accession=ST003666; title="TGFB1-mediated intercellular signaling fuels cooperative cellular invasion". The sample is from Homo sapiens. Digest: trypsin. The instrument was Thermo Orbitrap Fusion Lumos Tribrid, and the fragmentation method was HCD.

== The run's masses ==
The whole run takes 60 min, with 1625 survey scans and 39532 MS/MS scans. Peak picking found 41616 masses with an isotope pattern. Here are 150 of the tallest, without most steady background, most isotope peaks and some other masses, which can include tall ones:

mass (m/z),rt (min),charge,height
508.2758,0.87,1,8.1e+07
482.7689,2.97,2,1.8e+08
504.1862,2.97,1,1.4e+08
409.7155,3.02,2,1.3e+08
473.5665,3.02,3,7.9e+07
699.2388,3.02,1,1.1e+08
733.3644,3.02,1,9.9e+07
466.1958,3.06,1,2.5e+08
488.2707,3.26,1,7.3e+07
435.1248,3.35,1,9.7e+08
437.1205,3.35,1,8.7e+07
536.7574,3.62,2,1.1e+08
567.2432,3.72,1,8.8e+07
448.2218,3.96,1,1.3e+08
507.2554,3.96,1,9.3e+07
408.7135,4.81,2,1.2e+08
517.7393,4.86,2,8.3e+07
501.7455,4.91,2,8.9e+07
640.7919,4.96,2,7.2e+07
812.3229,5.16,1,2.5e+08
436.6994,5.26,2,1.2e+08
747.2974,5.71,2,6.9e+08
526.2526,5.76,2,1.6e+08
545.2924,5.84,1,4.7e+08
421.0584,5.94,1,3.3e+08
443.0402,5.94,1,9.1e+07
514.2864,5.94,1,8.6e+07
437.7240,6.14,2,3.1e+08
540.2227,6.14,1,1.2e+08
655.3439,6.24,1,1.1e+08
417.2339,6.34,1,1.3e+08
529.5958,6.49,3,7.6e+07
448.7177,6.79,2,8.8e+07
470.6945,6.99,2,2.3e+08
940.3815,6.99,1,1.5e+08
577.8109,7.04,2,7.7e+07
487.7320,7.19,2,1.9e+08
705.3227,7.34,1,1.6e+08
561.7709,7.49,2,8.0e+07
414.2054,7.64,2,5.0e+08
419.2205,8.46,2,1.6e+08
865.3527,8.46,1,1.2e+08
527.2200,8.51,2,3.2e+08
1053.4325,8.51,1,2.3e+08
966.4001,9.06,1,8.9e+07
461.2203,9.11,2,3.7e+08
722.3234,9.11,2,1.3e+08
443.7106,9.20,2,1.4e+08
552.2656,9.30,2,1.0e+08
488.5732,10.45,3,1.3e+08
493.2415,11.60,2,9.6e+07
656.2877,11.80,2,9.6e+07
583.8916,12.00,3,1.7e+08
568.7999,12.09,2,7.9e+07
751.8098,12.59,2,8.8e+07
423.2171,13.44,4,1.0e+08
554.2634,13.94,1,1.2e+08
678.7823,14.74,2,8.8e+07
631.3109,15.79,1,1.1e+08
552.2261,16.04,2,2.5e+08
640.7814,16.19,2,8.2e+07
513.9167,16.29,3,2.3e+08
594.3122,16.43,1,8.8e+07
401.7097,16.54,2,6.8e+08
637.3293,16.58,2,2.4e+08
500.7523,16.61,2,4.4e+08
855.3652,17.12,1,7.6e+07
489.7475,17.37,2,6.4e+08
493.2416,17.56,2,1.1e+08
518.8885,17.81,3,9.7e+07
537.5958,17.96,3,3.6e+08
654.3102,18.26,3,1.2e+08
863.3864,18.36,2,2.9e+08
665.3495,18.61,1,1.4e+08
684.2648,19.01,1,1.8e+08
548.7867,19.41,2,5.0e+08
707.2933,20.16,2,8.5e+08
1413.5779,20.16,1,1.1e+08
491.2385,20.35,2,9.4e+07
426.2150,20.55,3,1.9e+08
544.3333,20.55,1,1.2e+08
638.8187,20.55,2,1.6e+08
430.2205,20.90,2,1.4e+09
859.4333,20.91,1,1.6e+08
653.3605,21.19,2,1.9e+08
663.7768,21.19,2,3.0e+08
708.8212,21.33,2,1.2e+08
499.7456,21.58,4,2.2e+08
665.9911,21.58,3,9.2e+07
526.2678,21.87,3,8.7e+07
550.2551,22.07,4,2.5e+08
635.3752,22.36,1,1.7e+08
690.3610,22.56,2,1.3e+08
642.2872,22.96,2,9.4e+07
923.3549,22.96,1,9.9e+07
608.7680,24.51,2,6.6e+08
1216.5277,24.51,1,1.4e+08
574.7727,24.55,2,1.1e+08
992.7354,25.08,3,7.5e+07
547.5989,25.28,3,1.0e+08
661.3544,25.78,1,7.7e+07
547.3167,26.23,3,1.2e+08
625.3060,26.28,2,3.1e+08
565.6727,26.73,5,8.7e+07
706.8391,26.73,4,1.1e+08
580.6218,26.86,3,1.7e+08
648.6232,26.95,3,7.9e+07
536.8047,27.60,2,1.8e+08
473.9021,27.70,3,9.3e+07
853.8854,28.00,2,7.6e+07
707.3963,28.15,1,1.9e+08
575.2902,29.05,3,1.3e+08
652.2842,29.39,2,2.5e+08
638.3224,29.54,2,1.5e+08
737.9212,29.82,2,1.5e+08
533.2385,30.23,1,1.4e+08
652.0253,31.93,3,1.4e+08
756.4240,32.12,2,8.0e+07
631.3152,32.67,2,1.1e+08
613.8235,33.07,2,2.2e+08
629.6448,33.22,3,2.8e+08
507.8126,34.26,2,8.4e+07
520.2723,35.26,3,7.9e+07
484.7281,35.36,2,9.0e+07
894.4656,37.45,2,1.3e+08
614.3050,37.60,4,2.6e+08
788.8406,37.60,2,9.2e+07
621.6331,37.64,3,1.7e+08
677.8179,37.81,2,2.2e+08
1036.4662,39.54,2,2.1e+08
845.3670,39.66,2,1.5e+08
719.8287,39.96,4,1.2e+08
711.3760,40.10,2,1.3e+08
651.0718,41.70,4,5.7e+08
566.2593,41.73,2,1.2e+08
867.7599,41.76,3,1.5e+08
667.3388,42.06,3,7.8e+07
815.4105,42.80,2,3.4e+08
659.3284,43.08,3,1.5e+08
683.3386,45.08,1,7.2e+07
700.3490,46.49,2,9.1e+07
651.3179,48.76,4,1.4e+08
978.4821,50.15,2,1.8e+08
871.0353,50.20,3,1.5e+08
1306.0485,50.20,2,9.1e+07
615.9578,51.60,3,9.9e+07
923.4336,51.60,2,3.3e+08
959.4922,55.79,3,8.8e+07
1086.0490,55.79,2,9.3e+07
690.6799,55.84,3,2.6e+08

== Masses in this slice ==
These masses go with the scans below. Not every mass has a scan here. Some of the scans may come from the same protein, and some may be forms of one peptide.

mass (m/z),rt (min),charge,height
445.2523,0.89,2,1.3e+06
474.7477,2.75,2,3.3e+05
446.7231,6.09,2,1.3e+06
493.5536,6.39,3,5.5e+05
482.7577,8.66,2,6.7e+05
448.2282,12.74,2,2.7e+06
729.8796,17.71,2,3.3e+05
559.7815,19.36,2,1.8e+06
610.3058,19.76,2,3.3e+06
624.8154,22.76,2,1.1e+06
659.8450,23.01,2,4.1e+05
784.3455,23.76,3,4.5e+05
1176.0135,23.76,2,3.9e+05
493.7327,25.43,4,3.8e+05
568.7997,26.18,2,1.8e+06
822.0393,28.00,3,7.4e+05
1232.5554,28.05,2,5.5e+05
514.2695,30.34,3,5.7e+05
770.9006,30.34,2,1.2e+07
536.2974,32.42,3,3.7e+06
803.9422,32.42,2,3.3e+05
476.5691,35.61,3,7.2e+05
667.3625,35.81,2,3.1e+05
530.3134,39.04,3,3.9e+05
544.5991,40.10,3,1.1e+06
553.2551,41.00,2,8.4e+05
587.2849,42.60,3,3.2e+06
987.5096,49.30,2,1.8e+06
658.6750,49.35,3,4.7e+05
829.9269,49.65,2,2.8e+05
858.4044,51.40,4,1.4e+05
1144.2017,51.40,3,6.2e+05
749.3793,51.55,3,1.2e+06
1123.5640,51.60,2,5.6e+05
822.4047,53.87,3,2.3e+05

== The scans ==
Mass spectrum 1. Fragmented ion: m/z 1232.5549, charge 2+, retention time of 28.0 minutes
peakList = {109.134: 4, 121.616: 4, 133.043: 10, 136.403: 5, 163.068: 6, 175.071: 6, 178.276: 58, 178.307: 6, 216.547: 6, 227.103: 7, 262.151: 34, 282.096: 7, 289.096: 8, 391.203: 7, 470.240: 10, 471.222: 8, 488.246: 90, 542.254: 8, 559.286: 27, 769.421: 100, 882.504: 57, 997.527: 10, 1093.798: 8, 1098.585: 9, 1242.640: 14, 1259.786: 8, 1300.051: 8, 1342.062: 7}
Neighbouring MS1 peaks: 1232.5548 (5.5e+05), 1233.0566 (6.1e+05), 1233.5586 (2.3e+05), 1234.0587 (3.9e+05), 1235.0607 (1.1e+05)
Proposed sequence: LSAC(cam)GSAC(cam)QGTEGSTDLPLAPESR, probability 0.90
Protein: Angiopoietin-related protein 4 (ANGPTL4, Q9BY76)
Assigned peaks:
m/z 262.15: y2
m/z 488.25: y4
m/z 559.29: y5
m/z 769.42: y7
m/z 882.50: y8
m/z 997.53: y9
m/z 1098.59: y10
m/z 1242.64: y12
m/z 470.24: y4-18
m/z 471.22: y4-17
m/z 542.25: y5-17
m/z 227.10: internal PE
m/z 289.10: internal C(cam)Q
m/z 133.04: imm C(cam)

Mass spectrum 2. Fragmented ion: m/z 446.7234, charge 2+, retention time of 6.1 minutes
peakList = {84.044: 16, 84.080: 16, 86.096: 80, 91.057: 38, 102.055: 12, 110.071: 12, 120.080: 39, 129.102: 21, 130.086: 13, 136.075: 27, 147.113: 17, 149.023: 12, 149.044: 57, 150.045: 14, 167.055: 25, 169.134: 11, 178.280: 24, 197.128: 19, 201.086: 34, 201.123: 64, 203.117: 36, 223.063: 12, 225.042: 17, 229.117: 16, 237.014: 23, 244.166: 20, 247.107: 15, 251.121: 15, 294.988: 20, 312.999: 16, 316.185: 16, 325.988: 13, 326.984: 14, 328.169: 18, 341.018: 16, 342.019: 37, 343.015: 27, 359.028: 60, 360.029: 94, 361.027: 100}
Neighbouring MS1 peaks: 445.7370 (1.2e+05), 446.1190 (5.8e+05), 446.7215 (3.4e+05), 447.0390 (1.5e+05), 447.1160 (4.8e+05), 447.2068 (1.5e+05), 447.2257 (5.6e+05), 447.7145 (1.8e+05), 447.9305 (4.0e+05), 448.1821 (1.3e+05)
Proposed sequence: no reliable match

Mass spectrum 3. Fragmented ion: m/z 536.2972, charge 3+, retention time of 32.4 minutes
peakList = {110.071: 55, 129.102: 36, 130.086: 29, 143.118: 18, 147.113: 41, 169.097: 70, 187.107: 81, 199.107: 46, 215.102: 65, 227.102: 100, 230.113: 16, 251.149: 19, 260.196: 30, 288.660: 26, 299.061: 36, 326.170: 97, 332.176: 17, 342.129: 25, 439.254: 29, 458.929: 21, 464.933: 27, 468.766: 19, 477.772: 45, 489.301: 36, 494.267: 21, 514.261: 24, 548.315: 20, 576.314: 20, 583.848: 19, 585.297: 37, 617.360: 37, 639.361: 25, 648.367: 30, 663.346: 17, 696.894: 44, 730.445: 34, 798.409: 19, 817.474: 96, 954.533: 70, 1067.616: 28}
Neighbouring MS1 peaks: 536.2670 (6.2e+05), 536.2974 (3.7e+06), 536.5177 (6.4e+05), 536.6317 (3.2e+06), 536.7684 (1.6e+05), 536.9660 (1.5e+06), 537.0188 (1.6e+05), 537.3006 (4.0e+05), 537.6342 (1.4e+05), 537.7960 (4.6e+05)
Proposed sequence: VDPEVLHSLQTQLK, probability 0.99
Protein: Angiopoietin-related protein 4 (ANGPTL4, Q9BY76)
Assigned peaks:
m/z 147.11: y1
m/z 260.20: y2
m/z 489.30: y4
m/z 617.36: y5
m/z 730.45: y6
m/z 817.47: y7
m/z 954.53: y8
m/z 477.77: y8(2+)
m/z 1067.62: y9
m/z 583.85: y10(2+)
m/z 648.37: y11(2+)
m/z 696.89: y12(2+)
m/z 464.93: y12(3+)
m/z 215.10: b2
m/z 129.10: y1-18
m/z 130.09: y1-17
m/z 468.77: y8-18(2+)
m/z 639.36: y11-18(2+)
m/z 187.11: a2
m/z 199.11: internal PE-28
m/z 227.10: internal PE
m/z 230.11: internal QT
m/z 251.15: internal LH
m/z 326.17: internal PEV
m/z 342.13: internal DPE
m/z 439.25: internal PEVL
m/z 576.31: internal PEVLH
m/z 663.35: internal PEVLHS
m/z 110.07: imm H

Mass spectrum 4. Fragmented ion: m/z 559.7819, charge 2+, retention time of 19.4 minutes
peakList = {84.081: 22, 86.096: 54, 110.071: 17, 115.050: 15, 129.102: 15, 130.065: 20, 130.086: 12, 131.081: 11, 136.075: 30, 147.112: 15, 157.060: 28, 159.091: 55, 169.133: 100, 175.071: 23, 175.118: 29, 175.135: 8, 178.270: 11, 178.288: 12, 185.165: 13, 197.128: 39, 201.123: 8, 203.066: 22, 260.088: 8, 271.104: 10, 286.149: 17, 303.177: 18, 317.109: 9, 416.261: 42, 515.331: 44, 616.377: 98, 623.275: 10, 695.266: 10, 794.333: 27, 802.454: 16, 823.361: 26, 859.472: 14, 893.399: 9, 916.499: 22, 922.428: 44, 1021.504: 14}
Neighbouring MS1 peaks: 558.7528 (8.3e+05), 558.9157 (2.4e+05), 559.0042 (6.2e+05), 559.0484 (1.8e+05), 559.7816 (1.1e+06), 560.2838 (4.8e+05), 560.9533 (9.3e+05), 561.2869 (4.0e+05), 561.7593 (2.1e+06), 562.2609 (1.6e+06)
Proposed sequence: SDGGWTVIQR, probability 0.99
Protein: Angiopoietin-related protein 4 (ANGPTL4, Q9BY76)
Assigned peaks:
m/z 175.12: y1
m/z 303.18: y2
m/z 416.26: y3
m/z 515.33: y4
m/z 616.38: y5
m/z 802.45: y6
m/z 859.47: y7
m/z 916.50: y8
m/z 203.07: b2
m/z 260.09: b3
m/z 317.11: b4
m/z 286.15: y2-17
m/z 175.07: a2
m/z 115.05: internal GG
m/z 201.12: internal TV
m/z 86.10: imm L/I
m/z 159.09: imm W

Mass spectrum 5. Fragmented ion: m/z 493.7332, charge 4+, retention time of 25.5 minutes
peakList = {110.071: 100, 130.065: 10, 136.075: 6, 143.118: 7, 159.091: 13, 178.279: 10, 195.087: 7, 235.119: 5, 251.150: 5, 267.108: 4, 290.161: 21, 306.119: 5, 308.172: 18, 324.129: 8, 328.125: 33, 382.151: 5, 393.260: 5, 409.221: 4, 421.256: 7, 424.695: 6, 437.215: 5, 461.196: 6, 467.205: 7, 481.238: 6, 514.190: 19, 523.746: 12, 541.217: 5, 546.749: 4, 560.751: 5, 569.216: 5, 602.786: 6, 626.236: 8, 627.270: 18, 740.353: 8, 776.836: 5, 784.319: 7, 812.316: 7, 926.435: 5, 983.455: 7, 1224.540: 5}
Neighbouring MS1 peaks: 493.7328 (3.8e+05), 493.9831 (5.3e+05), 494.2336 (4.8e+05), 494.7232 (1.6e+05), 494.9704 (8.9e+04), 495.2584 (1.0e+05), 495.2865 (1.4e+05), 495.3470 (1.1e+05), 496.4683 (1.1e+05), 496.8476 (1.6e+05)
Proposed sequence: LGVHPTSC(cam)HGWIIGEHGD, probability 0.90
Protein: L-lactate dehydrogenase C chain (LDHC, P07864)
Assigned peaks:
m/z 328.13: y3
m/z 514.19: y5
m/z 627.27: y6
m/z 740.35: y7
m/z 926.44: y8
m/z 983.46: y9
m/z 523.75: b10(2+)
m/z 143.12: a2
m/z 195.09: internal HG
m/z 235.12: internal HP
m/z 267.11: internal EH
m/z 306.12: internal GEH-18
m/z 324.13: internal GEH
m/z 437.22: internal IGEH
m/z 110.07: imm H
m/z 159.09: imm W

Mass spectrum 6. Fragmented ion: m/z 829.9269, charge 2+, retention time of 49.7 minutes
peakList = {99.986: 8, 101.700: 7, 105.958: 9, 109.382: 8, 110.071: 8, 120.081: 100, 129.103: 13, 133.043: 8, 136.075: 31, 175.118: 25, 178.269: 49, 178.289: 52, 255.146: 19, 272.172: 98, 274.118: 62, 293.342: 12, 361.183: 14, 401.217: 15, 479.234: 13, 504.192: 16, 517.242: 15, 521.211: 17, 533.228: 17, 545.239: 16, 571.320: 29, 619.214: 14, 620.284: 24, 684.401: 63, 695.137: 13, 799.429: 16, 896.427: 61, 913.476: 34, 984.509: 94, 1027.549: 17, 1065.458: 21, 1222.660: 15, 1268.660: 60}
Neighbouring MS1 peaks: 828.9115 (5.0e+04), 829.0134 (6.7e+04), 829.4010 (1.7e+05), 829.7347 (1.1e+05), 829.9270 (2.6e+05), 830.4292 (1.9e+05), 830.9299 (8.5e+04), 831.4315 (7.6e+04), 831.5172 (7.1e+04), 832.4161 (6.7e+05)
Proposed sequence: GSFVGNIANDLGLEPR, probability 0.99
Protein: Protocadherin gamma-A3 (PCDHGA3, Q9Y5H0)
Assigned peaks:
m/z 175.12: y1
m/z 272.17: y2
m/z 401.22: y3
m/z 571.32: y5
m/z 684.40: y6
m/z 799.43: y7
m/z 913.48: y8
m/z 984.51: y9
m/z 1268.66: y12
m/z 255.15: y2-17
m/z 274.12: b3-18
m/z 545.24: b6-17
m/z 120.08: imm F

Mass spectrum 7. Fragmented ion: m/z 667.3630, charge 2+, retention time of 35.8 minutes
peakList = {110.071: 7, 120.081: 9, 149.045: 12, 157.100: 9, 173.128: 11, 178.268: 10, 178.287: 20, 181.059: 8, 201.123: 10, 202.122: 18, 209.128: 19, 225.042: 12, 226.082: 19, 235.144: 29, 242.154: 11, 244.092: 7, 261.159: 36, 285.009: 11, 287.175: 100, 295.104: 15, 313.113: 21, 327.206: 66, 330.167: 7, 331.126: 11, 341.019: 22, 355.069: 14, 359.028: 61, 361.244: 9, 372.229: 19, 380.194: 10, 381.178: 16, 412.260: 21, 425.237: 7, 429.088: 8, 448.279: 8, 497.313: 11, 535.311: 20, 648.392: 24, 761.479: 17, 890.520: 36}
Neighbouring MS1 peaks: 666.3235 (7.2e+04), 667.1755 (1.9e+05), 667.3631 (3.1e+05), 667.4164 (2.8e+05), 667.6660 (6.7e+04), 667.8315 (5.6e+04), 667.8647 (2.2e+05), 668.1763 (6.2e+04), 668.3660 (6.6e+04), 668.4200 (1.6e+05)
Proposed sequence: ENSIEILSSTIK, probability 0.99
Protein: CXXC motif containing zinc binding protein (CZIB, Q9NWV4)
Assigned peaks:
m/z 361.24: y3
m/z 448.28: y4
m/z 535.31: y5
m/z 648.39: y6
m/z 761.48: y7
m/z 890.52: y8
m/z 244.09: b2
m/z 331.13: b3
m/z 226.08: b2-18
m/z 313.11: b3-18
m/z 330.17: internal SIE

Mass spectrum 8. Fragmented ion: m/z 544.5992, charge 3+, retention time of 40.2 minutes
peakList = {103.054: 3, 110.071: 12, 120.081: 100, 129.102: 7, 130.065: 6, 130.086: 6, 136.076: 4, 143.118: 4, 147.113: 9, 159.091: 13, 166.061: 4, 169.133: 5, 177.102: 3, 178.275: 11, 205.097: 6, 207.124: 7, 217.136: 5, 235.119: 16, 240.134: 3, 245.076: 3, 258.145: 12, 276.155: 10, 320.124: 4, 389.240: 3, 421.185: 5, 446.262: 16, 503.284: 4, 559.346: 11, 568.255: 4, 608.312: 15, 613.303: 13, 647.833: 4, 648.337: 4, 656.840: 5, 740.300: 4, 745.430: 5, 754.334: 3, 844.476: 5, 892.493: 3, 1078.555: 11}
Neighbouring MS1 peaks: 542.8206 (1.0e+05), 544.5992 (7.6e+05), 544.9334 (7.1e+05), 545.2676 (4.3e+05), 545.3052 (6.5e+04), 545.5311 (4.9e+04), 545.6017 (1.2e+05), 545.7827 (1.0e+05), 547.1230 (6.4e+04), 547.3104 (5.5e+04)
Proposed sequence: FGDPHGEFWLGLEK, probability 0.99
Protein: Angiopoietin-related protein 4 (ANGPTL4, Q9BY76)
Assigned peaks:
m/z 147.11: y1
m/z 276.16: y2
m/z 389.24: y3
m/z 446.26: y4
m/z 559.35: y5
m/z 745.43: y6
m/z 892.49: y7
m/z 1078.56: y9
m/z 608.31: y10(2+)
m/z 656.84: y11(2+)
m/z 205.10: b2
m/z 320.12: b3
m/z 740.30: b7
m/z 129.10: y1-18
m/z 130.09: y1-17
m/z 258.15: y2-18
m/z 647.83: y11-18(2+)
m/z 177.10: a2
m/z 207.12: internal PH-28
m/z 235.12: internal PH
m/z 421.19: internal PHGE
m/z 568.26: internal PHGEF
m/z 754.33: internal PHGEFW
m/z 110.07: imm H
m/z 120.08: imm F
m/z 159.09: imm W
m/z 648.34: y11-18(2+) 13C

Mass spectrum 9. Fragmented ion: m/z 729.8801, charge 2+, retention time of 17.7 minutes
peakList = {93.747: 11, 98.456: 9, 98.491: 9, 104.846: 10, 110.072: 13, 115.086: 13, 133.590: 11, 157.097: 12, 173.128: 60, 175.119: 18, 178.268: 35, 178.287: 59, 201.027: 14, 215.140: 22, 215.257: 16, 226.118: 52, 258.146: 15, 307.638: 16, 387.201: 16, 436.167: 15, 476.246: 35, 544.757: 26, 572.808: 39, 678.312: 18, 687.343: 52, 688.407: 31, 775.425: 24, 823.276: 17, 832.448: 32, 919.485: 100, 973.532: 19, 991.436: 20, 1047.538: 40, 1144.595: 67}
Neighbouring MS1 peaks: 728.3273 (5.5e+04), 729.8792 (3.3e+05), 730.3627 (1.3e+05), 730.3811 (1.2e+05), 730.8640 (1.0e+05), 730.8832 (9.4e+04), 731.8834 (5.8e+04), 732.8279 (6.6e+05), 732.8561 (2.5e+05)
Proposed sequence: SLNPQSGSLVTAER, probability 0.99
Protein: Protocadherin gamma-A3 (PCDHGA3, Q9Y5H0)
Assigned peaks:
m/z 175.12: y1
m/z 476.25: y4
m/z 688.41: y6
m/z 775.43: y7
m/z 832.45: y8
m/z 919.49: y9
m/z 1047.54: y10
m/z 1144.60: y11
m/z 572.81: y11(2+)
m/z 173.13: a2
m/z 226.12: internal PQ
m/z 258.15: internal GSL

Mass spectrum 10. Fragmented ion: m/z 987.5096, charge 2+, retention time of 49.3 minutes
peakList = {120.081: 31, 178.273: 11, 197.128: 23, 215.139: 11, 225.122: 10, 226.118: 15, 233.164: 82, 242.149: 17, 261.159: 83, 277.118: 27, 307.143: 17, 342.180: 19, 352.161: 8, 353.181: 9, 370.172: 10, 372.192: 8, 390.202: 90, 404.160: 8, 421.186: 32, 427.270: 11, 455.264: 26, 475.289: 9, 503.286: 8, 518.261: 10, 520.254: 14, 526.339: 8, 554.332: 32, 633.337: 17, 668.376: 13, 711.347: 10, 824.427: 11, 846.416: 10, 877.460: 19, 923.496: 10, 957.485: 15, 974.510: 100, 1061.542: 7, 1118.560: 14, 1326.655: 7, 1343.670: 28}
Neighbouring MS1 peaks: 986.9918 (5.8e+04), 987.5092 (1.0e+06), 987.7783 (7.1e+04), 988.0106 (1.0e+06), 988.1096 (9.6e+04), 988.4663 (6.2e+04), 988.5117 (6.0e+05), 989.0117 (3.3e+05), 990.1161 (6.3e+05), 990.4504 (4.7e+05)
Proposed sequence: LFEIQPQGSPPFLVNC(cam)K, probability 0.99
Protein: Angiopoietin-related protein 4 (ANGPTL4, Q9BY76)
Assigned peaks:
m/z 307.14: y2
m/z 421.19: y3
m/z 520.25: y4
m/z 633.34: y5
m/z 877.46: y7
m/z 974.51: y8
m/z 1061.54: y9
m/z 1118.56: y10
m/z 1343.67: y12
m/z 261.16: b2
m/z 390.20: b3
m/z 503.29: b4
m/z 404.16: y3-17
m/z 957.49: y8-17
m/z 1326.66: y12-17
m/z 372.19: b3-18
m/z 233.16: a2
m/z 475.29: a4
m/z 226.12: internal QP
m/z 242.15: internal IQ
m/z 277.12: internal FE
m/z 342.18: internal PPF
m/z 370.17: internal PQGS
m/z 455.26: internal PPFL
m/z 518.26: internal FEIQ
m/z 554.33: internal PPFLV
m/z 668.38: internal PPFLVN
m/z 120.08: imm F

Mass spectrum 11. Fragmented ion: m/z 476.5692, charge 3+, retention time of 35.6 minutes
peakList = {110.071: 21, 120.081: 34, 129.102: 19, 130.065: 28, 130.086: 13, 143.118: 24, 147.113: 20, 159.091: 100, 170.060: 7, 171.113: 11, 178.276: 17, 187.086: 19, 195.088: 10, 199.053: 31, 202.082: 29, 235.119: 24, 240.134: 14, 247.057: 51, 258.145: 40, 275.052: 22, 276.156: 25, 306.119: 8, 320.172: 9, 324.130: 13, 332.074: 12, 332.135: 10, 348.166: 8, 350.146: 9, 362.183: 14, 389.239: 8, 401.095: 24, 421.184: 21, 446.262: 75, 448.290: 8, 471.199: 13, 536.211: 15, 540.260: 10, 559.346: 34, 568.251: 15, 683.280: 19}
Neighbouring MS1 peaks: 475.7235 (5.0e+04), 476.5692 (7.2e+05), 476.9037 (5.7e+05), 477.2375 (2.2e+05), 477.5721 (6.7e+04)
Against scan 8, this peptide measures about 204.09 Da lighter. The peaks in common include that scan's y1, y2, y3, y4 and y5. Moved by the same mass: that scan's b7 to 536.21 (b5 here).
Proposed sequence: DPHGEFWLGLEK, probability 0.99
Protein: Angiopoietin-related protein 4 (ANGPTL4, Q9BY76)
Assigned peaks:
m/z 147.11: y1
m/z 276.16: y2
m/z 389.24: y3
m/z 446.26: y4
m/z 559.35: y5
m/z 350.15: b3
m/z 536.21: b5
m/z 683.28: b6
m/z 129.10: y1-18
m/z 130.09: y1-17
m/z 258.15: y2-18
m/z 332.14: b3-18
m/z 143.12: internal LG-28
m/z 171.11: internal LG
m/z 195.09: internal HG
m/z 235.12: internal PH
m/z 306.12: internal HGE-18
m/z 324.13: internal HGE
m/z 421.18: internal PHGE
m/z 471.20: internal HGEF
m/z 568.25: internal PHGEF
m/z 110.07: imm H
m/z 120.08: imm F
m/z 159.09: imm W

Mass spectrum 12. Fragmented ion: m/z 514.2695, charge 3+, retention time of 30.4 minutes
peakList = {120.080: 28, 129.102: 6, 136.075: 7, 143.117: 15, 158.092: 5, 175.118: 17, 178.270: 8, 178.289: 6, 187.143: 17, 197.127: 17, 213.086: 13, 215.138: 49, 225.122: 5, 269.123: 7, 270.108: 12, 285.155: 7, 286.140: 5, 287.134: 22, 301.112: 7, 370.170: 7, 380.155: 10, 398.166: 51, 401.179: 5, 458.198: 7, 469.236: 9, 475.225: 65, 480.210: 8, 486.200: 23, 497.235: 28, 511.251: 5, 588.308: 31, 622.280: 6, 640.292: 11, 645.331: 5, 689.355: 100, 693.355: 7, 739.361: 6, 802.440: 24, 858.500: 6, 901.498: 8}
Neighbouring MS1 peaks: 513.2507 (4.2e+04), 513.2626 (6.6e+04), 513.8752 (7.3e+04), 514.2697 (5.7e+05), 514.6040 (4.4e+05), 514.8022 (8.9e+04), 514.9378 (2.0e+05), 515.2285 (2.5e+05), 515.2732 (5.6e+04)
Proposed sequence: ELPDGQVITIGNER, probability 0.90
Protein: Actin, cytoplasmic 2 (ACTG1, P63261) (or a close relative)
Assigned peaks:
m/z 175.12: y1
m/z 475.23: y4
m/z 588.31: y5
m/z 689.36: y6
m/z 802.44: y7
m/z 640.29: b6
m/z 739.36: b7
m/z 158.09: y1-17
m/z 287.13: y2-17
m/z 401.18: y3-17
m/z 458.20: y4-17
m/z 225.12: b2-18
m/z 622.28: b6-18
m/z 215.14: a2
m/z 213.09: internal PD
m/z 270.11: internal PDG
m/z 285.16: internal GQV
m/z 301.11: internal DGQ
m/z 398.17: internal PDGQ
m/z 497.24: internal PDGQV

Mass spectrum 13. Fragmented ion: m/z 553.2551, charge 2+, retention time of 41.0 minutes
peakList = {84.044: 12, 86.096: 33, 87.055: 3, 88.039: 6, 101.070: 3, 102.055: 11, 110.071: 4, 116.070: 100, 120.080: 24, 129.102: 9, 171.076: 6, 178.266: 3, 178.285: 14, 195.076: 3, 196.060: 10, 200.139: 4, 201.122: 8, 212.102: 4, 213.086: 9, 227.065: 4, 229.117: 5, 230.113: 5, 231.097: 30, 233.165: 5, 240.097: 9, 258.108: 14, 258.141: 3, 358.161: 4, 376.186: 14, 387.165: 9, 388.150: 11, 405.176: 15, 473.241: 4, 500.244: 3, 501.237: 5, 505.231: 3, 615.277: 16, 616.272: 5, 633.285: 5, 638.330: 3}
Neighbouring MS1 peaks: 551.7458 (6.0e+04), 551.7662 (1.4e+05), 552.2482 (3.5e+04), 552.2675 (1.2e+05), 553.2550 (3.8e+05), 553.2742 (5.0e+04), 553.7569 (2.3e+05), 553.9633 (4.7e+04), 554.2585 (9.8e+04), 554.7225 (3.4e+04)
Proposed sequence: QEFLDIEDP, probability 0.99
Protein: Metalloproteinase inhibitor 2 (TIMP2, P16035)
Assigned peaks:
m/z 116.07: y1
m/z 231.10: y2
m/z 258.11: b2
m/z 405.18: b3
m/z 633.29: b5
m/z 213.09: y2-18
m/z 240.10: b2-18
m/z 387.17: b3-18
m/z 388.15: b3-17
m/z 500.24: b4-18
m/z 501.24: b4-17
m/z 615.28: b5-18
m/z 101.07: a1
m/z 230.11: a2
m/z 201.12: internal LD-28
m/z 229.12: internal LD
m/z 358.16: internal DIE
m/z 376.19: internal FLD
m/z 505.23: internal EFLD
m/z 84.04: imm E-18
m/z 86.10: imm L/I
m/z 88.04: imm D
m/z 102.06: imm E
m/z 120.08: imm F

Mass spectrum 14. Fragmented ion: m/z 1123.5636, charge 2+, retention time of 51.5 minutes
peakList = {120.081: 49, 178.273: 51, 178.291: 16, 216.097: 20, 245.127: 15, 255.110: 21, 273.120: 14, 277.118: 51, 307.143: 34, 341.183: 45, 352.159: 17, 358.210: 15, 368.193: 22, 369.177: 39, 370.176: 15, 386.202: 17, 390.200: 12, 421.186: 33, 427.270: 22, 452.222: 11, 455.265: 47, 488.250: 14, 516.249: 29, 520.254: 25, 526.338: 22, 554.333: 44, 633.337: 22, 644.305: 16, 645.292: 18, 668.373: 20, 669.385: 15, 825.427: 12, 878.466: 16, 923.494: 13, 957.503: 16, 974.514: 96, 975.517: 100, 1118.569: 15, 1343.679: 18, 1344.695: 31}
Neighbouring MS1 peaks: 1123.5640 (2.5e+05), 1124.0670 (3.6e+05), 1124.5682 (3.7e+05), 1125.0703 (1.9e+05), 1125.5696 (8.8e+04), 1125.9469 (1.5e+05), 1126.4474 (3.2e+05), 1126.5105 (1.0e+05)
Relative to scan 10, the neutral mass is about 272.11 Da heavier. Shared peaks include that scan's y2, y3, y4, y5, y8, y10 and y12.
Proposed sequence: QSGLFEIQPQGSPPFLVNC(cam)K, probability 0.99
Protein: Angiopoietin-related protein 4 (ANGPTL4, Q9BY76)
Assigned peaks:
m/z 307.14: y2
m/z 421.19: y3
m/z 520.25: y4
m/z 633.34: y5
m/z 974.51: y8
m/z 1118.57: y10
m/z 1343.68: y12
m/z 216.10: b2
m/z 273.12: b3
m/z 386.20: b4
m/z 255.11: b3-18
m/z 368.19: b4-18
m/z 369.18: b4-17
m/z 516.25: b5-17
m/z 644.31: b6-18
m/z 645.29: b6-17
m/z 245.13: a3
m/z 358.21: a4
m/z 277.12: internal FE
m/z 390.20: internal LFE
m/z 455.27: internal PPFL
m/z 554.33: internal PPFLV
m/z 668.37: internal PPFLVN
m/z 120.08: imm F
m/z 975.52: y8 13C

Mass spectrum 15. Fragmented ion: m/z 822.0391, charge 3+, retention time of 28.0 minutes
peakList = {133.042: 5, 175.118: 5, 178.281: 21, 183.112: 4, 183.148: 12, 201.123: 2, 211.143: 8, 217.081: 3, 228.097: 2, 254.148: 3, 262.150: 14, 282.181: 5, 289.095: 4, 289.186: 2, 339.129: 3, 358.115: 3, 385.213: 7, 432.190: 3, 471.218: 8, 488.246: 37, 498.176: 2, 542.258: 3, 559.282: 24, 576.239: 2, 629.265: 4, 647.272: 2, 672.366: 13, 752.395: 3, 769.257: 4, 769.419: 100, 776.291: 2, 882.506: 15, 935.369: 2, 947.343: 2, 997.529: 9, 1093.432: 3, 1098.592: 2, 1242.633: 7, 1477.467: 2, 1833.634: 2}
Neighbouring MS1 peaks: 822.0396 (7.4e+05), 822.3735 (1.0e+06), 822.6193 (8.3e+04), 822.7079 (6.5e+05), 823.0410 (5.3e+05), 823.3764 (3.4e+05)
The same neutral mass as scan 1, at another charge and at about the same time. Shared peaks include that scan's y2, y4, y5, y7, y8, y9 and y12.
Proposed sequence: LSAC(cam)GSAC(cam)QGTEGSTDLPLAPESR, probability 0.99
Protein: Angiopoietin-related protein 4 (ANGPTL4, Q9BY76)
Assigned peaks:
m/z 175.12: y1
m/z 262.15: y2
m/z 488.25: y4
m/z 559.28: y5
m/z 672.37: y6
m/z 769.42: y7
m/z 385.21: y7(2+)
m/z 882.51: y8
m/z 997.53: y9
m/z 1242.63: y12
m/z 201.12: b2
m/z 432.19: b4
m/z 576.24: b6
m/z 935.37: b9
m/z 1093.43: b11
m/z 471.22: y4-17
m/z 542.26: y5-17
m/z 752.40: y7-17
m/z 183.11: b2-18
m/z 254.15: b3-18
m/z 629.27: b7-18
m/z 183.15: internal LP-28
m/z 211.14: internal LP
m/z 217.08: internal TD
m/z 282.18: internal PLA
m/z 289.10: internal C(cam)Q
m/z 133.04: imm C(cam)

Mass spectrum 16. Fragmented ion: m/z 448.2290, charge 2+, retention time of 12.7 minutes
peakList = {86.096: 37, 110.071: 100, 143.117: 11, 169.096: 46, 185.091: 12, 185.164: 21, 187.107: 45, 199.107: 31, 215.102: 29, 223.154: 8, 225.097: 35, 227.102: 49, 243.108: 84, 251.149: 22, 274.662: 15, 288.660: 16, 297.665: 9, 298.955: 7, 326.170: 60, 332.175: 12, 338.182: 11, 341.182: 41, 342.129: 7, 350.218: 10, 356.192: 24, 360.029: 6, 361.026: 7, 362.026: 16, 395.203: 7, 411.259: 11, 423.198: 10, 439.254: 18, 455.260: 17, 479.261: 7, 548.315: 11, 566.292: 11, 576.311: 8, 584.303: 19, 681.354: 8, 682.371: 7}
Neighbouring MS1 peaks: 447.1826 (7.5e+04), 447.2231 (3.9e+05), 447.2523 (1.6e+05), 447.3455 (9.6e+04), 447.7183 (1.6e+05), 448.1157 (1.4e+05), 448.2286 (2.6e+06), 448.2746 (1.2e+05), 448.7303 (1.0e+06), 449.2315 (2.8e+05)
Compared with scan 3, this peptide measures about 711.43 Da lighter. Shared peaks include scan 3's b2. Moved by the same mass, divided by the ion's charge: scan 3's y8 to 243.11 (y2 here), y9 to 356.19 (y3 here), y12(2+) to 341.18 (y6(2+) here).
Proposed sequence: VDPEVLHS, probability 0.99
Protein: Angiopoietin-related protein 4 (ANGPTL4, Q9BY76)
Assigned peaks:
m/z 243.11: y2
m/z 356.19: y3
m/z 455.26: y4
m/z 584.30: y5
m/z 681.35: y6
m/z 341.18: y6(2+)
m/z 215.10: b2
m/z 225.10: y2-18
m/z 338.18: y3-18
m/z 566.29: y5-18
m/z 332.18: y6-18(2+)
m/z 187.11: a2
m/z 199.11: internal PE-28
m/z 223.15: internal LH-28
m/z 227.10: internal PE
m/z 251.15: internal LH
m/z 326.17: internal PEV
m/z 342.13: internal DPE
m/z 350.22: internal VLH
m/z 439.25: internal PEVL
m/z 479.26: internal EVLH
m/z 576.31: internal PEVLH
m/z 86.10: imm L/I
m/z 110.07: imm H

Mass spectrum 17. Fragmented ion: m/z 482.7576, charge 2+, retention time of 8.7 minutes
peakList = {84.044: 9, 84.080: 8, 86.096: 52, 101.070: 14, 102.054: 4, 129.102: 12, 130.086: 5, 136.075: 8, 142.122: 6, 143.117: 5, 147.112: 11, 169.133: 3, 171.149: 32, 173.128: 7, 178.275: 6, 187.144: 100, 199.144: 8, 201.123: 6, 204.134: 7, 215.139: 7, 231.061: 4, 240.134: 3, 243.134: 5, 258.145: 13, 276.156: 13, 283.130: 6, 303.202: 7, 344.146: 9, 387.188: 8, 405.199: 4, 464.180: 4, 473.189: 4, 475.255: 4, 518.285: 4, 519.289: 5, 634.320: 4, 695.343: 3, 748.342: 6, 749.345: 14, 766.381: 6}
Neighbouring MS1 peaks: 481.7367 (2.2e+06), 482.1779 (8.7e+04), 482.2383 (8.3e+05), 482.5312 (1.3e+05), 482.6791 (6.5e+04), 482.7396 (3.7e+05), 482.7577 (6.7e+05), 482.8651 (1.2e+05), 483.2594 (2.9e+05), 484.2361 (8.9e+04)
Proposed sequence: VVAGYGDVGK, probability 0.99
Protein: Adenosylhomocysteinase (AHCY, P23526)
Assigned peaks:
m/z 147.11: y1
m/z 204.13: y2
m/z 303.20: y3
m/z 475.26: y5
m/z 695.34: y7
m/z 766.38: y8
m/z 199.14: b2
m/z 129.10: y1-18
m/z 130.09: y1-17
m/z 749.35: y8-17
m/z 171.15: a2
m/z 84.08: imm K-17
m/z 136.08: imm Y

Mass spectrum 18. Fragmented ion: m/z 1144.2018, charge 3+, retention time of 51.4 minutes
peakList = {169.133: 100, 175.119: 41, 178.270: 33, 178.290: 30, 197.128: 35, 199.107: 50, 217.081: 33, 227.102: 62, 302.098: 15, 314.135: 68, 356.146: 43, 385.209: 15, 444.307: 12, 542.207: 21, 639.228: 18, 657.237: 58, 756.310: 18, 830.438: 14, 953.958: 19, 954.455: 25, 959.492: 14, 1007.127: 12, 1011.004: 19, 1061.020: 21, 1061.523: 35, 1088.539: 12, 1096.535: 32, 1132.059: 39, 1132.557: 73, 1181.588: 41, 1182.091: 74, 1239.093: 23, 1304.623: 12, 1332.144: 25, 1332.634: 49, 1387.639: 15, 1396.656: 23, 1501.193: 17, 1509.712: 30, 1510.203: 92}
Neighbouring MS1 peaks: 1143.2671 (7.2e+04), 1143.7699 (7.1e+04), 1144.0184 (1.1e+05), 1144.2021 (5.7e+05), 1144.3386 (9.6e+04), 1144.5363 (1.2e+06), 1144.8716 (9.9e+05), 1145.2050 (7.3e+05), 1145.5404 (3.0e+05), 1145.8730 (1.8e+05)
Proposed sequence: TDPVPEEGEDVAATISATETLSEEEQEELRR, probability 0.99
Protein: Tumor protein D52 (TPD52, P55327)
Assigned peaks:
m/z 175.12: y1
m/z 444.31: y3
m/z 830.44: y6
m/z 959.49: y7
m/z 1088.54: y8
m/z 1304.62: y10
m/z 953.96: y16(2+)
m/z 1061.02: y18(2+)
m/z 1096.54: y19(2+)
m/z 1132.06: y20(2+)
m/z 1181.59: y21(2+)
m/z 1239.09: y22(2+)
m/z 1332.14: y24(2+)
m/z 1396.66: y25(2+)
m/z 1509.71: y27(2+)
m/z 217.08: b2
m/z 314.14: b3
m/z 1387.64: y25-18(2+)
m/z 1501.19: y27-17(2+)
m/z 302.10: internal GED
m/z 356.15: internal PEE
m/z 542.21: internal PEEGE
m/z 657.24: internal PEEGED
m/z 954.46: y16(2+) 13C
m/z 1061.52: y18(2+) 13C
m/z 1132.56: y20(2+) 13C
m/z 1182.09: y21(2+) 13C
m/z 1510.20: y27(2+) 13C

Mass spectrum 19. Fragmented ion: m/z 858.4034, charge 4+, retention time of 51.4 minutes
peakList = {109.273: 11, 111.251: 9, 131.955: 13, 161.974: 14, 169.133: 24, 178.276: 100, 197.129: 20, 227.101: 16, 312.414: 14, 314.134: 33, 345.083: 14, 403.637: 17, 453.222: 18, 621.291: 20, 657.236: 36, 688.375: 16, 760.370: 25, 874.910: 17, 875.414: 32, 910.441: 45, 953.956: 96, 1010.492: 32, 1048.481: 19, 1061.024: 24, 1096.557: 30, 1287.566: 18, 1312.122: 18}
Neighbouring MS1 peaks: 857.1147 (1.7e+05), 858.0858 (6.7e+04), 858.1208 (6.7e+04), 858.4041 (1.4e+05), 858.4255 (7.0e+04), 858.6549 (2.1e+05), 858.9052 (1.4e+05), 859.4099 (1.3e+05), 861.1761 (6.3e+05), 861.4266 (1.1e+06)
The same neutral mass as scan 18, in a different charge state and at about the same time. Recurring here: scan 18's b3, y16(2+), y18(2+) and y19(2+).
Proposed sequence: TDPVPEEGEDVAATISATETLSEEEQEELRR, probability 0.60
Protein: Tumor protein D52 (TPD52, P55327), if the peptide is right
Assigned peaks:
m/z 874.91: y14(2+)
m/z 910.44: y15(2+)
m/z 953.96: y16(2+)
m/z 1010.49: y17(2+)
m/z 1061.02: y18(2+)
m/z 1096.56: y19(2+)
m/z 314.13: b3
m/z 1287.57: y10-17
m/z 621.29: b6-18
m/z 169.13: internal PV-28
m/z 197.13: internal PV
m/z 657.24: internal PEEGED
m/z 875.41: y14(2+) 13C

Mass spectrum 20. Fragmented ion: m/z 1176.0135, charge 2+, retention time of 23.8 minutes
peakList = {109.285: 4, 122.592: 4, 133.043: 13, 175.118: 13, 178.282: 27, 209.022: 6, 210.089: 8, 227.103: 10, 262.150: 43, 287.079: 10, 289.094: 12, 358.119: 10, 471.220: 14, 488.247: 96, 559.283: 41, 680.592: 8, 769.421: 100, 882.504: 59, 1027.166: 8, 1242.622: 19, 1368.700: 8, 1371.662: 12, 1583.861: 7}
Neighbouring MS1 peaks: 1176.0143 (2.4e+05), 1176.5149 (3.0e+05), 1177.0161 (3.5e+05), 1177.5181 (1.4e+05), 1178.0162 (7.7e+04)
Compared with scan 1, this peptide measures about 113.08 Da lighter. The peaks in common include that scan's y2, y4, y5, y7, y8 and y12.
Proposed sequence: SAC(cam)GSAC(cam)QGTEGSTDLPLAPESR, probability 0.90
Protein: Angiopoietin-related protein 4 (ANGPTL4, Q9BY76)
Assigned peaks:
m/z 175.12: y1
m/z 262.15: y2
m/z 488.25: y4
m/z 559.28: y5
m/z 769.42: y7
m/z 882.50: y8
m/z 1242.62: y12
m/z 1371.66: y13
m/z 471.22: y4-17
m/z 358.12: b4-18
m/z 227.10: internal PE
m/z 289.09: internal C(cam)Q
m/z 133.04: imm C(cam)

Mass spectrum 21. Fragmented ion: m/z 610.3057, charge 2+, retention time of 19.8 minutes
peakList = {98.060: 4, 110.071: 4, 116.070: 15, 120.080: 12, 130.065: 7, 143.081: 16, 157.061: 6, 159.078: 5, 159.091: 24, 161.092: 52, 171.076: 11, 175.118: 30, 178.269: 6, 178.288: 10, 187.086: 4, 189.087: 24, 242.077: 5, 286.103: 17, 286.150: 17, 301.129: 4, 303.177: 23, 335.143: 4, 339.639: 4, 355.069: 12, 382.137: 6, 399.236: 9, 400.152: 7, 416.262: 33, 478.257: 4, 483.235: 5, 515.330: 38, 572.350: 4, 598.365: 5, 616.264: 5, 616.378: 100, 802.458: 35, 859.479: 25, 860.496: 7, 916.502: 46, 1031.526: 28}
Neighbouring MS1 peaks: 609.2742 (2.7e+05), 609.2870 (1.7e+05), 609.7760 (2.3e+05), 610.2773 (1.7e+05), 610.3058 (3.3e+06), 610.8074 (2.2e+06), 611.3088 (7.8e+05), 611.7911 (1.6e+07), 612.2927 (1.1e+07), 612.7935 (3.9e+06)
Relative to scan 4, this peptide measures about 101.05 Da heavier. The peaks in common include that scan's y1, y2, y3, y4, y5, y6, y7 and y8.
Proposed sequence: TSDGGWTVIQR, probability 0.99
Protein: Angiopoietin-related protein 4 (ANGPTL4, Q9BY76)
Assigned peaks:
m/z 175.12: y1
m/z 303.18: y2
m/z 416.26: y3
m/z 515.33: y4
m/z 616.38: y5
m/z 802.46: y6
m/z 859.48: y7
m/z 916.50: y8
m/z 1031.53: y9
m/z 189.09: b2
m/z 286.15: y2-17
m/z 399.24: y3-17
m/z 598.37: y5-18
m/z 171.08: b2-18
m/z 286.10: b3-18
m/z 161.09: a2
m/z 301.13: internal GGW
m/z 159.09: imm W

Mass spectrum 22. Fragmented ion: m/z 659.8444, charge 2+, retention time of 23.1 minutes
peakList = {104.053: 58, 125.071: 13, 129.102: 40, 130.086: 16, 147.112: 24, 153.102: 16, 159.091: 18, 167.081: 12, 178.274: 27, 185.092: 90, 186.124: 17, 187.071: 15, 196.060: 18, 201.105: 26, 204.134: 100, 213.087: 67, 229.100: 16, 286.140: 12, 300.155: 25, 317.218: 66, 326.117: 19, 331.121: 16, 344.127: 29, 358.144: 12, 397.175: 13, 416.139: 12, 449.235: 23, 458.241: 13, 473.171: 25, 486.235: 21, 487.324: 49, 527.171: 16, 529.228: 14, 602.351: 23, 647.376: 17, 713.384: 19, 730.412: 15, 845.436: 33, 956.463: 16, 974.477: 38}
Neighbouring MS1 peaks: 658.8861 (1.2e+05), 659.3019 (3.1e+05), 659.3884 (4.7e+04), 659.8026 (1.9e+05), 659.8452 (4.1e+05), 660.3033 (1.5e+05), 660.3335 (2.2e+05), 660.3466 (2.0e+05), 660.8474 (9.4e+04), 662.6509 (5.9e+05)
Proposed sequence: SGGELDIVVTSNK, probability 0.90
Protein: Protein PRRC1 (PRRC1, Q96M27)
Assigned peaks:
m/z 147.11: y1
m/z 449.24: y4
m/z 647.38: y6
m/z 331.12: b4
m/z 129.10: y1-18
m/z 130.09: y1-17
Likely co-fragmented peptide: DPMEDQDGLLGK, 2+, precursor 659.30. Ions: y2 204.13, b2 213.09, y3 317.22, b3 344.13, b4 473.17, y5 487.32, y6 602.35, y7 730.41, y8 845.44, y9 974.48

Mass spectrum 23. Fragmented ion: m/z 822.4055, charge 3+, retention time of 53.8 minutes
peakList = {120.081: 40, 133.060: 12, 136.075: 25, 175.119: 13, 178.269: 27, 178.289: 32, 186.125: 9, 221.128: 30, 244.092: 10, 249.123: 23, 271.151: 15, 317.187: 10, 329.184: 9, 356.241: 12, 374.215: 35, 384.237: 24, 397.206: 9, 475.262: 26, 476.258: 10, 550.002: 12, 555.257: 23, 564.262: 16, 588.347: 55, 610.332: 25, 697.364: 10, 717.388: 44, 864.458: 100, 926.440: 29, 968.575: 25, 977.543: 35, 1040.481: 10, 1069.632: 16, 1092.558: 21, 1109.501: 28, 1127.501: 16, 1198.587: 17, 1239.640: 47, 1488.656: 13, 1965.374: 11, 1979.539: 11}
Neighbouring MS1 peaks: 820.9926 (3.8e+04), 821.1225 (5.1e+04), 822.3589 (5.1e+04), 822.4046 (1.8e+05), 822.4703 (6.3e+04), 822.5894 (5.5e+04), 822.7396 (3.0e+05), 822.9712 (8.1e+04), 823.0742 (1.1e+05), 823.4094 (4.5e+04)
Proposed sequence: no confident match

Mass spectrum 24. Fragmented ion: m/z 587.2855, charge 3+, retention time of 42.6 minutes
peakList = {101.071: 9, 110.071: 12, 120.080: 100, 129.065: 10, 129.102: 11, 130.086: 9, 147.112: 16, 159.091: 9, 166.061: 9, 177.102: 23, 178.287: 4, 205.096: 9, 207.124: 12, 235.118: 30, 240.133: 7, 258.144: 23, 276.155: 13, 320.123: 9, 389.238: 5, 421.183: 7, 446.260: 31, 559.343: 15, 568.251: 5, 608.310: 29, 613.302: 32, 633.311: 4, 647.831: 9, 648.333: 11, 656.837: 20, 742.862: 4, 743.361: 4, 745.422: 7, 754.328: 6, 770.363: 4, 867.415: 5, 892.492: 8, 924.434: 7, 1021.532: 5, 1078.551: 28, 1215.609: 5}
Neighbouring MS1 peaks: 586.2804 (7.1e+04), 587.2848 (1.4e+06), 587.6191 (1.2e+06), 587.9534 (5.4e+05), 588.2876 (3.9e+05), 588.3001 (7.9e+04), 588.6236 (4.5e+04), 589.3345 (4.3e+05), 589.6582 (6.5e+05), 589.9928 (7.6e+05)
Against scan 8, this peptide measures about 128.06 Da heavier. Shared peaks include scan 8's y3, y4, y5, y6, y7, y9, y10(2+) and y11(2+).
Proposed sequence: AGFGDPHGEFWLGLEK, probability 0.99
Protein: Angiopoietin-related protein 4 (ANGPTL4, Q9BY76)
Assigned peaks:
m/z 147.11: y1
m/z 276.16: y2
m/z 389.24: y3
m/z 446.26: y4
m/z 559.34: y5
m/z 745.42: y6
m/z 892.49: y7
m/z 1021.53: y8
m/z 1078.55: y9
m/z 1215.61: y10
m/z 608.31: y10(2+)
m/z 656.84: y11(2+)
m/z 129.07: b2
m/z 129.10: y1-18
m/z 130.09: y1-17
m/z 258.14: y2-18
m/z 647.83: y11-18(2+)
m/z 101.07: a2
m/z 177.10: internal GF-28
m/z 205.10: internal GF
m/z 207.12: internal PH-28
m/z 235.12: internal PH
m/z 320.12: internal FGD
m/z 421.18: internal PHGE
m/z 568.25: internal PHGEF
m/z 754.33: internal PHGEFW
m/z 110.07: imm H
m/z 120.08: imm F
m/z 159.09: imm W
m/z 648.33: y11-18(2+) 13C

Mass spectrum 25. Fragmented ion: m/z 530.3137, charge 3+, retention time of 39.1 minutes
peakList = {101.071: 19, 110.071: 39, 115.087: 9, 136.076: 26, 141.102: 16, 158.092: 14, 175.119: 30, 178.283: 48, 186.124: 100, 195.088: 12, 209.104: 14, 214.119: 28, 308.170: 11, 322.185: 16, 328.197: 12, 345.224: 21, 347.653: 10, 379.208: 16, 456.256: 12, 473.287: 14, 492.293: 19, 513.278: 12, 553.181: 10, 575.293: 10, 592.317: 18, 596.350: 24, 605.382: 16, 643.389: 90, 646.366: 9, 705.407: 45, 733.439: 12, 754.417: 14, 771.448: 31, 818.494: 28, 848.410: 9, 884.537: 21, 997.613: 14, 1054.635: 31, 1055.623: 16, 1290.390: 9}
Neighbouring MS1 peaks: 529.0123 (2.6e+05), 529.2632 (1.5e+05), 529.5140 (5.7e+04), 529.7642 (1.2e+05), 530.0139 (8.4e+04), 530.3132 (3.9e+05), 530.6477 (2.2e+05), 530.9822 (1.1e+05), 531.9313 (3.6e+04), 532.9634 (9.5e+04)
Proposed sequence: NVLAHGLLQLGQGLR, probability 0.99
Protein: Angiopoietin-related protein 4 (ANGPTL4, Q9BY76)
Assigned peaks:
m/z 175.12: y1
m/z 345.22: y3
m/z 473.29: y4
m/z 643.39: y6
m/z 771.45: y7
m/z 884.54: y8
m/z 997.61: y9
m/z 1054.64: y10
m/z 596.35: y11(2+)
m/z 214.12: b2
m/z 592.32: b6
m/z 705.41: b7
m/z 818.49: b8
m/z 158.09: y1-17
m/z 328.20: y3-17
m/z 456.26: y4-17
m/z 513.28: y5-17
m/z 754.42: y7-17
m/z 575.29: b6-17
m/z 186.12: a2
m/z 195.09: internal HG
m/z 209.10: internal AH
m/z 308.17: internal HGL
m/z 322.19: internal LAH
m/z 379.21: internal LAHG
m/z 101.07: imm Q
m/z 110.07: imm H

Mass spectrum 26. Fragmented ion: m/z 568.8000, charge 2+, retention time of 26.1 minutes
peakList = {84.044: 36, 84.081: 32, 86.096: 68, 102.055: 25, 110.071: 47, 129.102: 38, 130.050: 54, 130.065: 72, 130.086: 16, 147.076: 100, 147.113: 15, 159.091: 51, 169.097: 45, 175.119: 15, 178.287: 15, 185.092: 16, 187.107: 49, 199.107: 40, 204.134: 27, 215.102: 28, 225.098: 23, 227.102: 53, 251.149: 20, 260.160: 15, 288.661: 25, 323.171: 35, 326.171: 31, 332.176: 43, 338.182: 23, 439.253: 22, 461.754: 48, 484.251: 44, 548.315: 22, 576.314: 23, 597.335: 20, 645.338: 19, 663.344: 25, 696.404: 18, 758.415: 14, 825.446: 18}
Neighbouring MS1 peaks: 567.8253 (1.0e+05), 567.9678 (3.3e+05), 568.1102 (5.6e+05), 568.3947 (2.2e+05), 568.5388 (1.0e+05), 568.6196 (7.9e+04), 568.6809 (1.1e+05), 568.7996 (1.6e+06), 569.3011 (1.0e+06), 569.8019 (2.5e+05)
Against scan 16, the neutral mass is about 241.14 Da heavier. Shared peaks include that scan's b2. Moved by the same mass, divided by the ion's charge: that scan's y2 to 484.25 (y4 here), y3 to 597.34 (y5 here), y4 to 696.40 (y6 here), y5 to 825.45 (y7 here), y6(2+) to 461.75 (y8(2+) here).
Proposed sequence: VDPEVLHSLQ, probability 0.99
Protein: Angiopoietin-related protein 4 (ANGPTL4, Q9BY76)
Assigned peaks:
m/z 147.08: y1
m/z 260.16: y2
m/z 484.25: y4
m/z 597.34: y5
m/z 696.40: y6
m/z 825.45: y7
m/z 461.75: y8(2+)
m/z 215.10: b2
m/z 130.05: y1-17
m/z 187.11: a2
m/z 326.17: internal PEV
m/z 338.18: internal LHS
m/z 439.25: internal PEVL
m/z 576.31: internal PEVLH
m/z 663.34: internal PEVLHS
m/z 84.04: imm E-18
m/z 86.10: imm L/I
m/z 102.06: imm E
m/z 110.07: imm H

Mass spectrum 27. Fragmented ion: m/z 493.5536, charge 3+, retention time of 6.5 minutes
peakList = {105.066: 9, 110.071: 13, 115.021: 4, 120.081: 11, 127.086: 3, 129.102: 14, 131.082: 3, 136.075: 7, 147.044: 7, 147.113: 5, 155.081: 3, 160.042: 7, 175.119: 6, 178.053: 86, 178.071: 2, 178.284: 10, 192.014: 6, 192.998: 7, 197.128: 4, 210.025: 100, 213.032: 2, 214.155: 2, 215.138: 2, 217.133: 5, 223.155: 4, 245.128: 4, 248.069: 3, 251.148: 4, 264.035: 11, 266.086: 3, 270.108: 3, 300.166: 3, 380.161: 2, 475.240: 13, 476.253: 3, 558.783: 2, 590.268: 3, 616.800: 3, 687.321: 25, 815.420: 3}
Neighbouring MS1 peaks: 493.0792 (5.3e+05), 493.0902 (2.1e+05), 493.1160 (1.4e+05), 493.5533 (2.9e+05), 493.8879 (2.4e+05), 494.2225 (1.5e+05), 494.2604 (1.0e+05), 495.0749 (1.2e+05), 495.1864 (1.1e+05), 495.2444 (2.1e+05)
Proposed sequence: SC(cam)DGPFKPDHYR, probability 0.99
Protein: Adenosylhomocysteinase (AHCY, P23526)
Assigned peaks:
m/z 175.12: y1
m/z 475.24: y3
m/z 590.27: y4
m/z 687.32: y5
m/z 815.42: y6
m/z 558.78: y9(2+)
m/z 248.07: b2
m/z 270.11: internal DGP
m/z 110.07: imm H
m/z 120.08: imm F
m/z 136.08: imm Y

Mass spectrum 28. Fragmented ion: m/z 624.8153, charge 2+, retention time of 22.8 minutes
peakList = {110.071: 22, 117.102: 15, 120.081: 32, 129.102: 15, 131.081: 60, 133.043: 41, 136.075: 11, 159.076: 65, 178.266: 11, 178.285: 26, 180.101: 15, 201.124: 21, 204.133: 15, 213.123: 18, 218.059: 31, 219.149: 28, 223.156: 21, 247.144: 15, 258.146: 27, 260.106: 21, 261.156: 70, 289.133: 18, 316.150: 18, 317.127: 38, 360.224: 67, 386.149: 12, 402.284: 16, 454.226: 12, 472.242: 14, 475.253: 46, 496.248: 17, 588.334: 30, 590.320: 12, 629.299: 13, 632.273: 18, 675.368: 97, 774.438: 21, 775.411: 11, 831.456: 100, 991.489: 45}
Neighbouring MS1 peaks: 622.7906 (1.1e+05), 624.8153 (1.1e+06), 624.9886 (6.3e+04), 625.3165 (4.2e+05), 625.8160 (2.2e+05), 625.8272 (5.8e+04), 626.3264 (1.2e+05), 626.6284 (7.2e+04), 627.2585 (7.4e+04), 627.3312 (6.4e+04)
Proposed sequence: SAVC(cam)GVSLDVGGK, probability 0.99
Protein: Metalloproteinase inhibitor 2 (TIMP2, P16035)
Assigned peaks:
m/z 204.13: y2
m/z 261.16: y3
m/z 360.22: y4
m/z 475.25: y5
m/z 588.33: y6
m/z 675.37: y7
m/z 774.44: y8
m/z 831.46: y9
m/z 991.49: y10
m/z 496.25: y10(2+)
m/z 159.08: b2
m/z 258.15: b3
m/z 129.10: y1-18
m/z 131.08: a2
m/z 201.12: internal SL
m/z 218.06: internal C(cam)G
m/z 260.11: internal VC(cam)
m/z 316.15: internal SLD
m/z 317.13: internal VC(cam)G
m/z 133.04: imm C(cam)

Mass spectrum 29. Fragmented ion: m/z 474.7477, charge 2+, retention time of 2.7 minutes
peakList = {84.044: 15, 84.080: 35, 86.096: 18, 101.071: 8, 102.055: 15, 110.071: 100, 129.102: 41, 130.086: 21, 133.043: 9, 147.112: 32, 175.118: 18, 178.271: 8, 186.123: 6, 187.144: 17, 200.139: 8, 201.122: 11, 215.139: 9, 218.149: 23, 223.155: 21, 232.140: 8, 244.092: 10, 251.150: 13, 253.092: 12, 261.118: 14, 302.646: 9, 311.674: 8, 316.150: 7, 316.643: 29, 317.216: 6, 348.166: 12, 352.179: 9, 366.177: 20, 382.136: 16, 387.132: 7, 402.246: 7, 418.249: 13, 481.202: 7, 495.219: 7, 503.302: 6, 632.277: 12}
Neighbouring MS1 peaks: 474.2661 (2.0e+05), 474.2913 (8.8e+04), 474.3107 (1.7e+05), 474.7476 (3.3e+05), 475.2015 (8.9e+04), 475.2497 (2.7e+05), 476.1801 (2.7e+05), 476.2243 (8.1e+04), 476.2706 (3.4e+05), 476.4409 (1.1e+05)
Proposed sequence: HLDHEVAK, probability 0.98
Protein: Angiopoietin-related protein 4 (ANGPTL4, Q9BY76)
Assigned peaks:
m/z 147.11: y1
m/z 218.15: y2
m/z 317.22: y3
m/z 251.15: b2
m/z 366.18: b3
m/z 632.28: b5
m/z 316.64: b5(2+)
m/z 129.10: y1-18
m/z 130.09: y1-17
m/z 200.14: y2-18
m/z 201.12: y2-17
m/z 348.17: b3-18
m/z 223.16: a2
m/z 253.09: internal DH
m/z 382.14: internal DHE
m/z 481.20: internal DHEV
m/z 495.22: internal LDHE
m/z 84.04: imm E-18
m/z 84.08: imm K-17
m/z 86.10: imm L/I
m/z 102.06: imm E
m/z 110.07: imm H

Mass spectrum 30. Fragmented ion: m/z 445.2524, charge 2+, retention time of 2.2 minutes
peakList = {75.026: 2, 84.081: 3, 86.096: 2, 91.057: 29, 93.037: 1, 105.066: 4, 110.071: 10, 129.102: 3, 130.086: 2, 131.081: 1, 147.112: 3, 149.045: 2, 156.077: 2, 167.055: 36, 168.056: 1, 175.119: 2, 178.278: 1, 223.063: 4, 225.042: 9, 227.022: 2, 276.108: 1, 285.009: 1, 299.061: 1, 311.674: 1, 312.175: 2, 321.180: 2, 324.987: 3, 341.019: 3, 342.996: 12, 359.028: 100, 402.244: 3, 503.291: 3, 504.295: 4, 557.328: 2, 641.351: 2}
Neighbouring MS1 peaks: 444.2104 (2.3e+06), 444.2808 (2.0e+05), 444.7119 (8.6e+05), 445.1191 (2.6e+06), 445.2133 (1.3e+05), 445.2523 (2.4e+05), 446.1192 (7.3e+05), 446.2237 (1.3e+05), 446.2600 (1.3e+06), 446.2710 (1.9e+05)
Proposed sequence: TVVSVAKEG, probability 0.45
Protein: Putative heat shock protein HSP 90-alpha A5 (HSP90AA5P, Q58FG0), if the peptide is right
Assigned peaks:
m/z 503.29: y5
m/z 557.33: b6
m/z 84.08: imm K-17

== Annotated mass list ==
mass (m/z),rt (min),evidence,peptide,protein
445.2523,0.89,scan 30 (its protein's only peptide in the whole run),TVVSVAKEG (only a guess),"HSP90AA5P, if the peptide is right (rests on one peptide)"
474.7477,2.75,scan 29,HLDHEVAK,ANGPTL4
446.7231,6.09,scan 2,no label,-
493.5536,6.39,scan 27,SC(cam)DGPFKPDHYR,AHCY
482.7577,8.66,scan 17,VVAGYGDVGK,AHCY
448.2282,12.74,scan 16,VDPEVLHS,ANGPTL4
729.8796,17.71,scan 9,SLNPQSGSLVTAER,PCDHGA3
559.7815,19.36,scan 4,SDGGWTVIQR,ANGPTL4
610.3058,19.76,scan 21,TSDGGWTVIQR,ANGPTL4
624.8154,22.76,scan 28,SAVC(cam)GVSLDVGGK,TIMP2
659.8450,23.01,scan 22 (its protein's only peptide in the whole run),SGGELDIVVTSNK,PRRC1 (rests on one peptide)
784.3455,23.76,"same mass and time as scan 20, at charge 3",SAC(cam)GSAC(cam)QGTEGSTDLPLAPESR,ANGPTL4
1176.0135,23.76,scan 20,SAC(cam)GSAC(cam)QGTEGSTDLPLAPESR,ANGPTL4
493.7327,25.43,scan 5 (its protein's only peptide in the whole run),LGVHPTSC(cam)HGWIIGEHGD,LDHC (rests on one peptide)
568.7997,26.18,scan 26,VDPEVLHSLQ,ANGPTL4
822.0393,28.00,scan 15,LSAC(cam)GSAC(cam)QGTEGSTDLPLAPESR,ANGPTL4
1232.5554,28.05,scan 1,LSAC(cam)GSAC(cam)QGTEGSTDLPLAPESR,ANGPTL4
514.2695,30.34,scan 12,ELPDGQVITIGNER,ACTG1 (or a close relative)
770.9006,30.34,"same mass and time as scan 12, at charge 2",ELPDGQVITIGNER,ACTG1 (or a close relative)
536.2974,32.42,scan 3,VDPEVLHSLQTQLK,ANGPTL4
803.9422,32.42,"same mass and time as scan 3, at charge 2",VDPEVLHSLQTQLK,ANGPTL4
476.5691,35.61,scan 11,DPHGEFWLGLEK,ANGPTL4
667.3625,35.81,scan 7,ENSIEILSSTIK,CZIB
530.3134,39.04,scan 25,NVLAHGLLQLGQGLR,ANGPTL4
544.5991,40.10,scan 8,FGDPHGEFWLGLEK,ANGPTL4
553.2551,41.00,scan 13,QEFLDIEDP,TIMP2
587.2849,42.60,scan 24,AGFGDPHGEFWLGLEK,ANGPTL4
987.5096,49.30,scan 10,LFEIQPQGSPPFLVNC(cam)K,ANGPTL4
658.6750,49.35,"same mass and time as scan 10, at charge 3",LFEIQPQGSPPFLVNC(cam)K,ANGPTL4
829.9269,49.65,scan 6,GSFVGNIANDLGLEPR,PCDHGA3
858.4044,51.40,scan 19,TDPVPEEGEDVAATISATETLSEEEQEELRR (uncertain),"TPD52, if the peptide is right"
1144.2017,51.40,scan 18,TDPVPEEGEDVAATISATETLSEEEQEELRR,TPD52
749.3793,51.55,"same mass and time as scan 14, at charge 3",QSGLFEIQPQGSPPFLVNC(cam)K,ANGPTL4
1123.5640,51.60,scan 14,QSGLFEIQPQGSPPFLVNC(cam)K,ANGPTL4
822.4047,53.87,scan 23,no label,-

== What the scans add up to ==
- Scans 1, 3, 4, 8, 10, 11, 14, 15, 16, 20, 21, 24, 25, 26 and 29: 14 peptides of Angiopoietin-related protein 4 (ANGPTL4, Q9BY76). These scans cover residues 42-56, 73-110, 151-158, 198-217, 219-229 and 246-261 of its 406 residues.
- Scans 6 and 9: 2 peptides of Protocadherin gamma-A3 (PCDHGA3, Q9Y5H0). These scans cover residues 42-57 and 76-89 of its 932 residues.
- Scans 13 and 28: 2 peptides of Metalloproteinase inhibitor 2 (TIMP2, P16035). These scans cover residues 95-107 and 212-220 of its 220 residues.
- Scans 17 and 27: 2 peptides of Adenosylhomocysteinase (AHCY, P23526). These scans cover residues 217-226 and 420-431 of its 432 residues.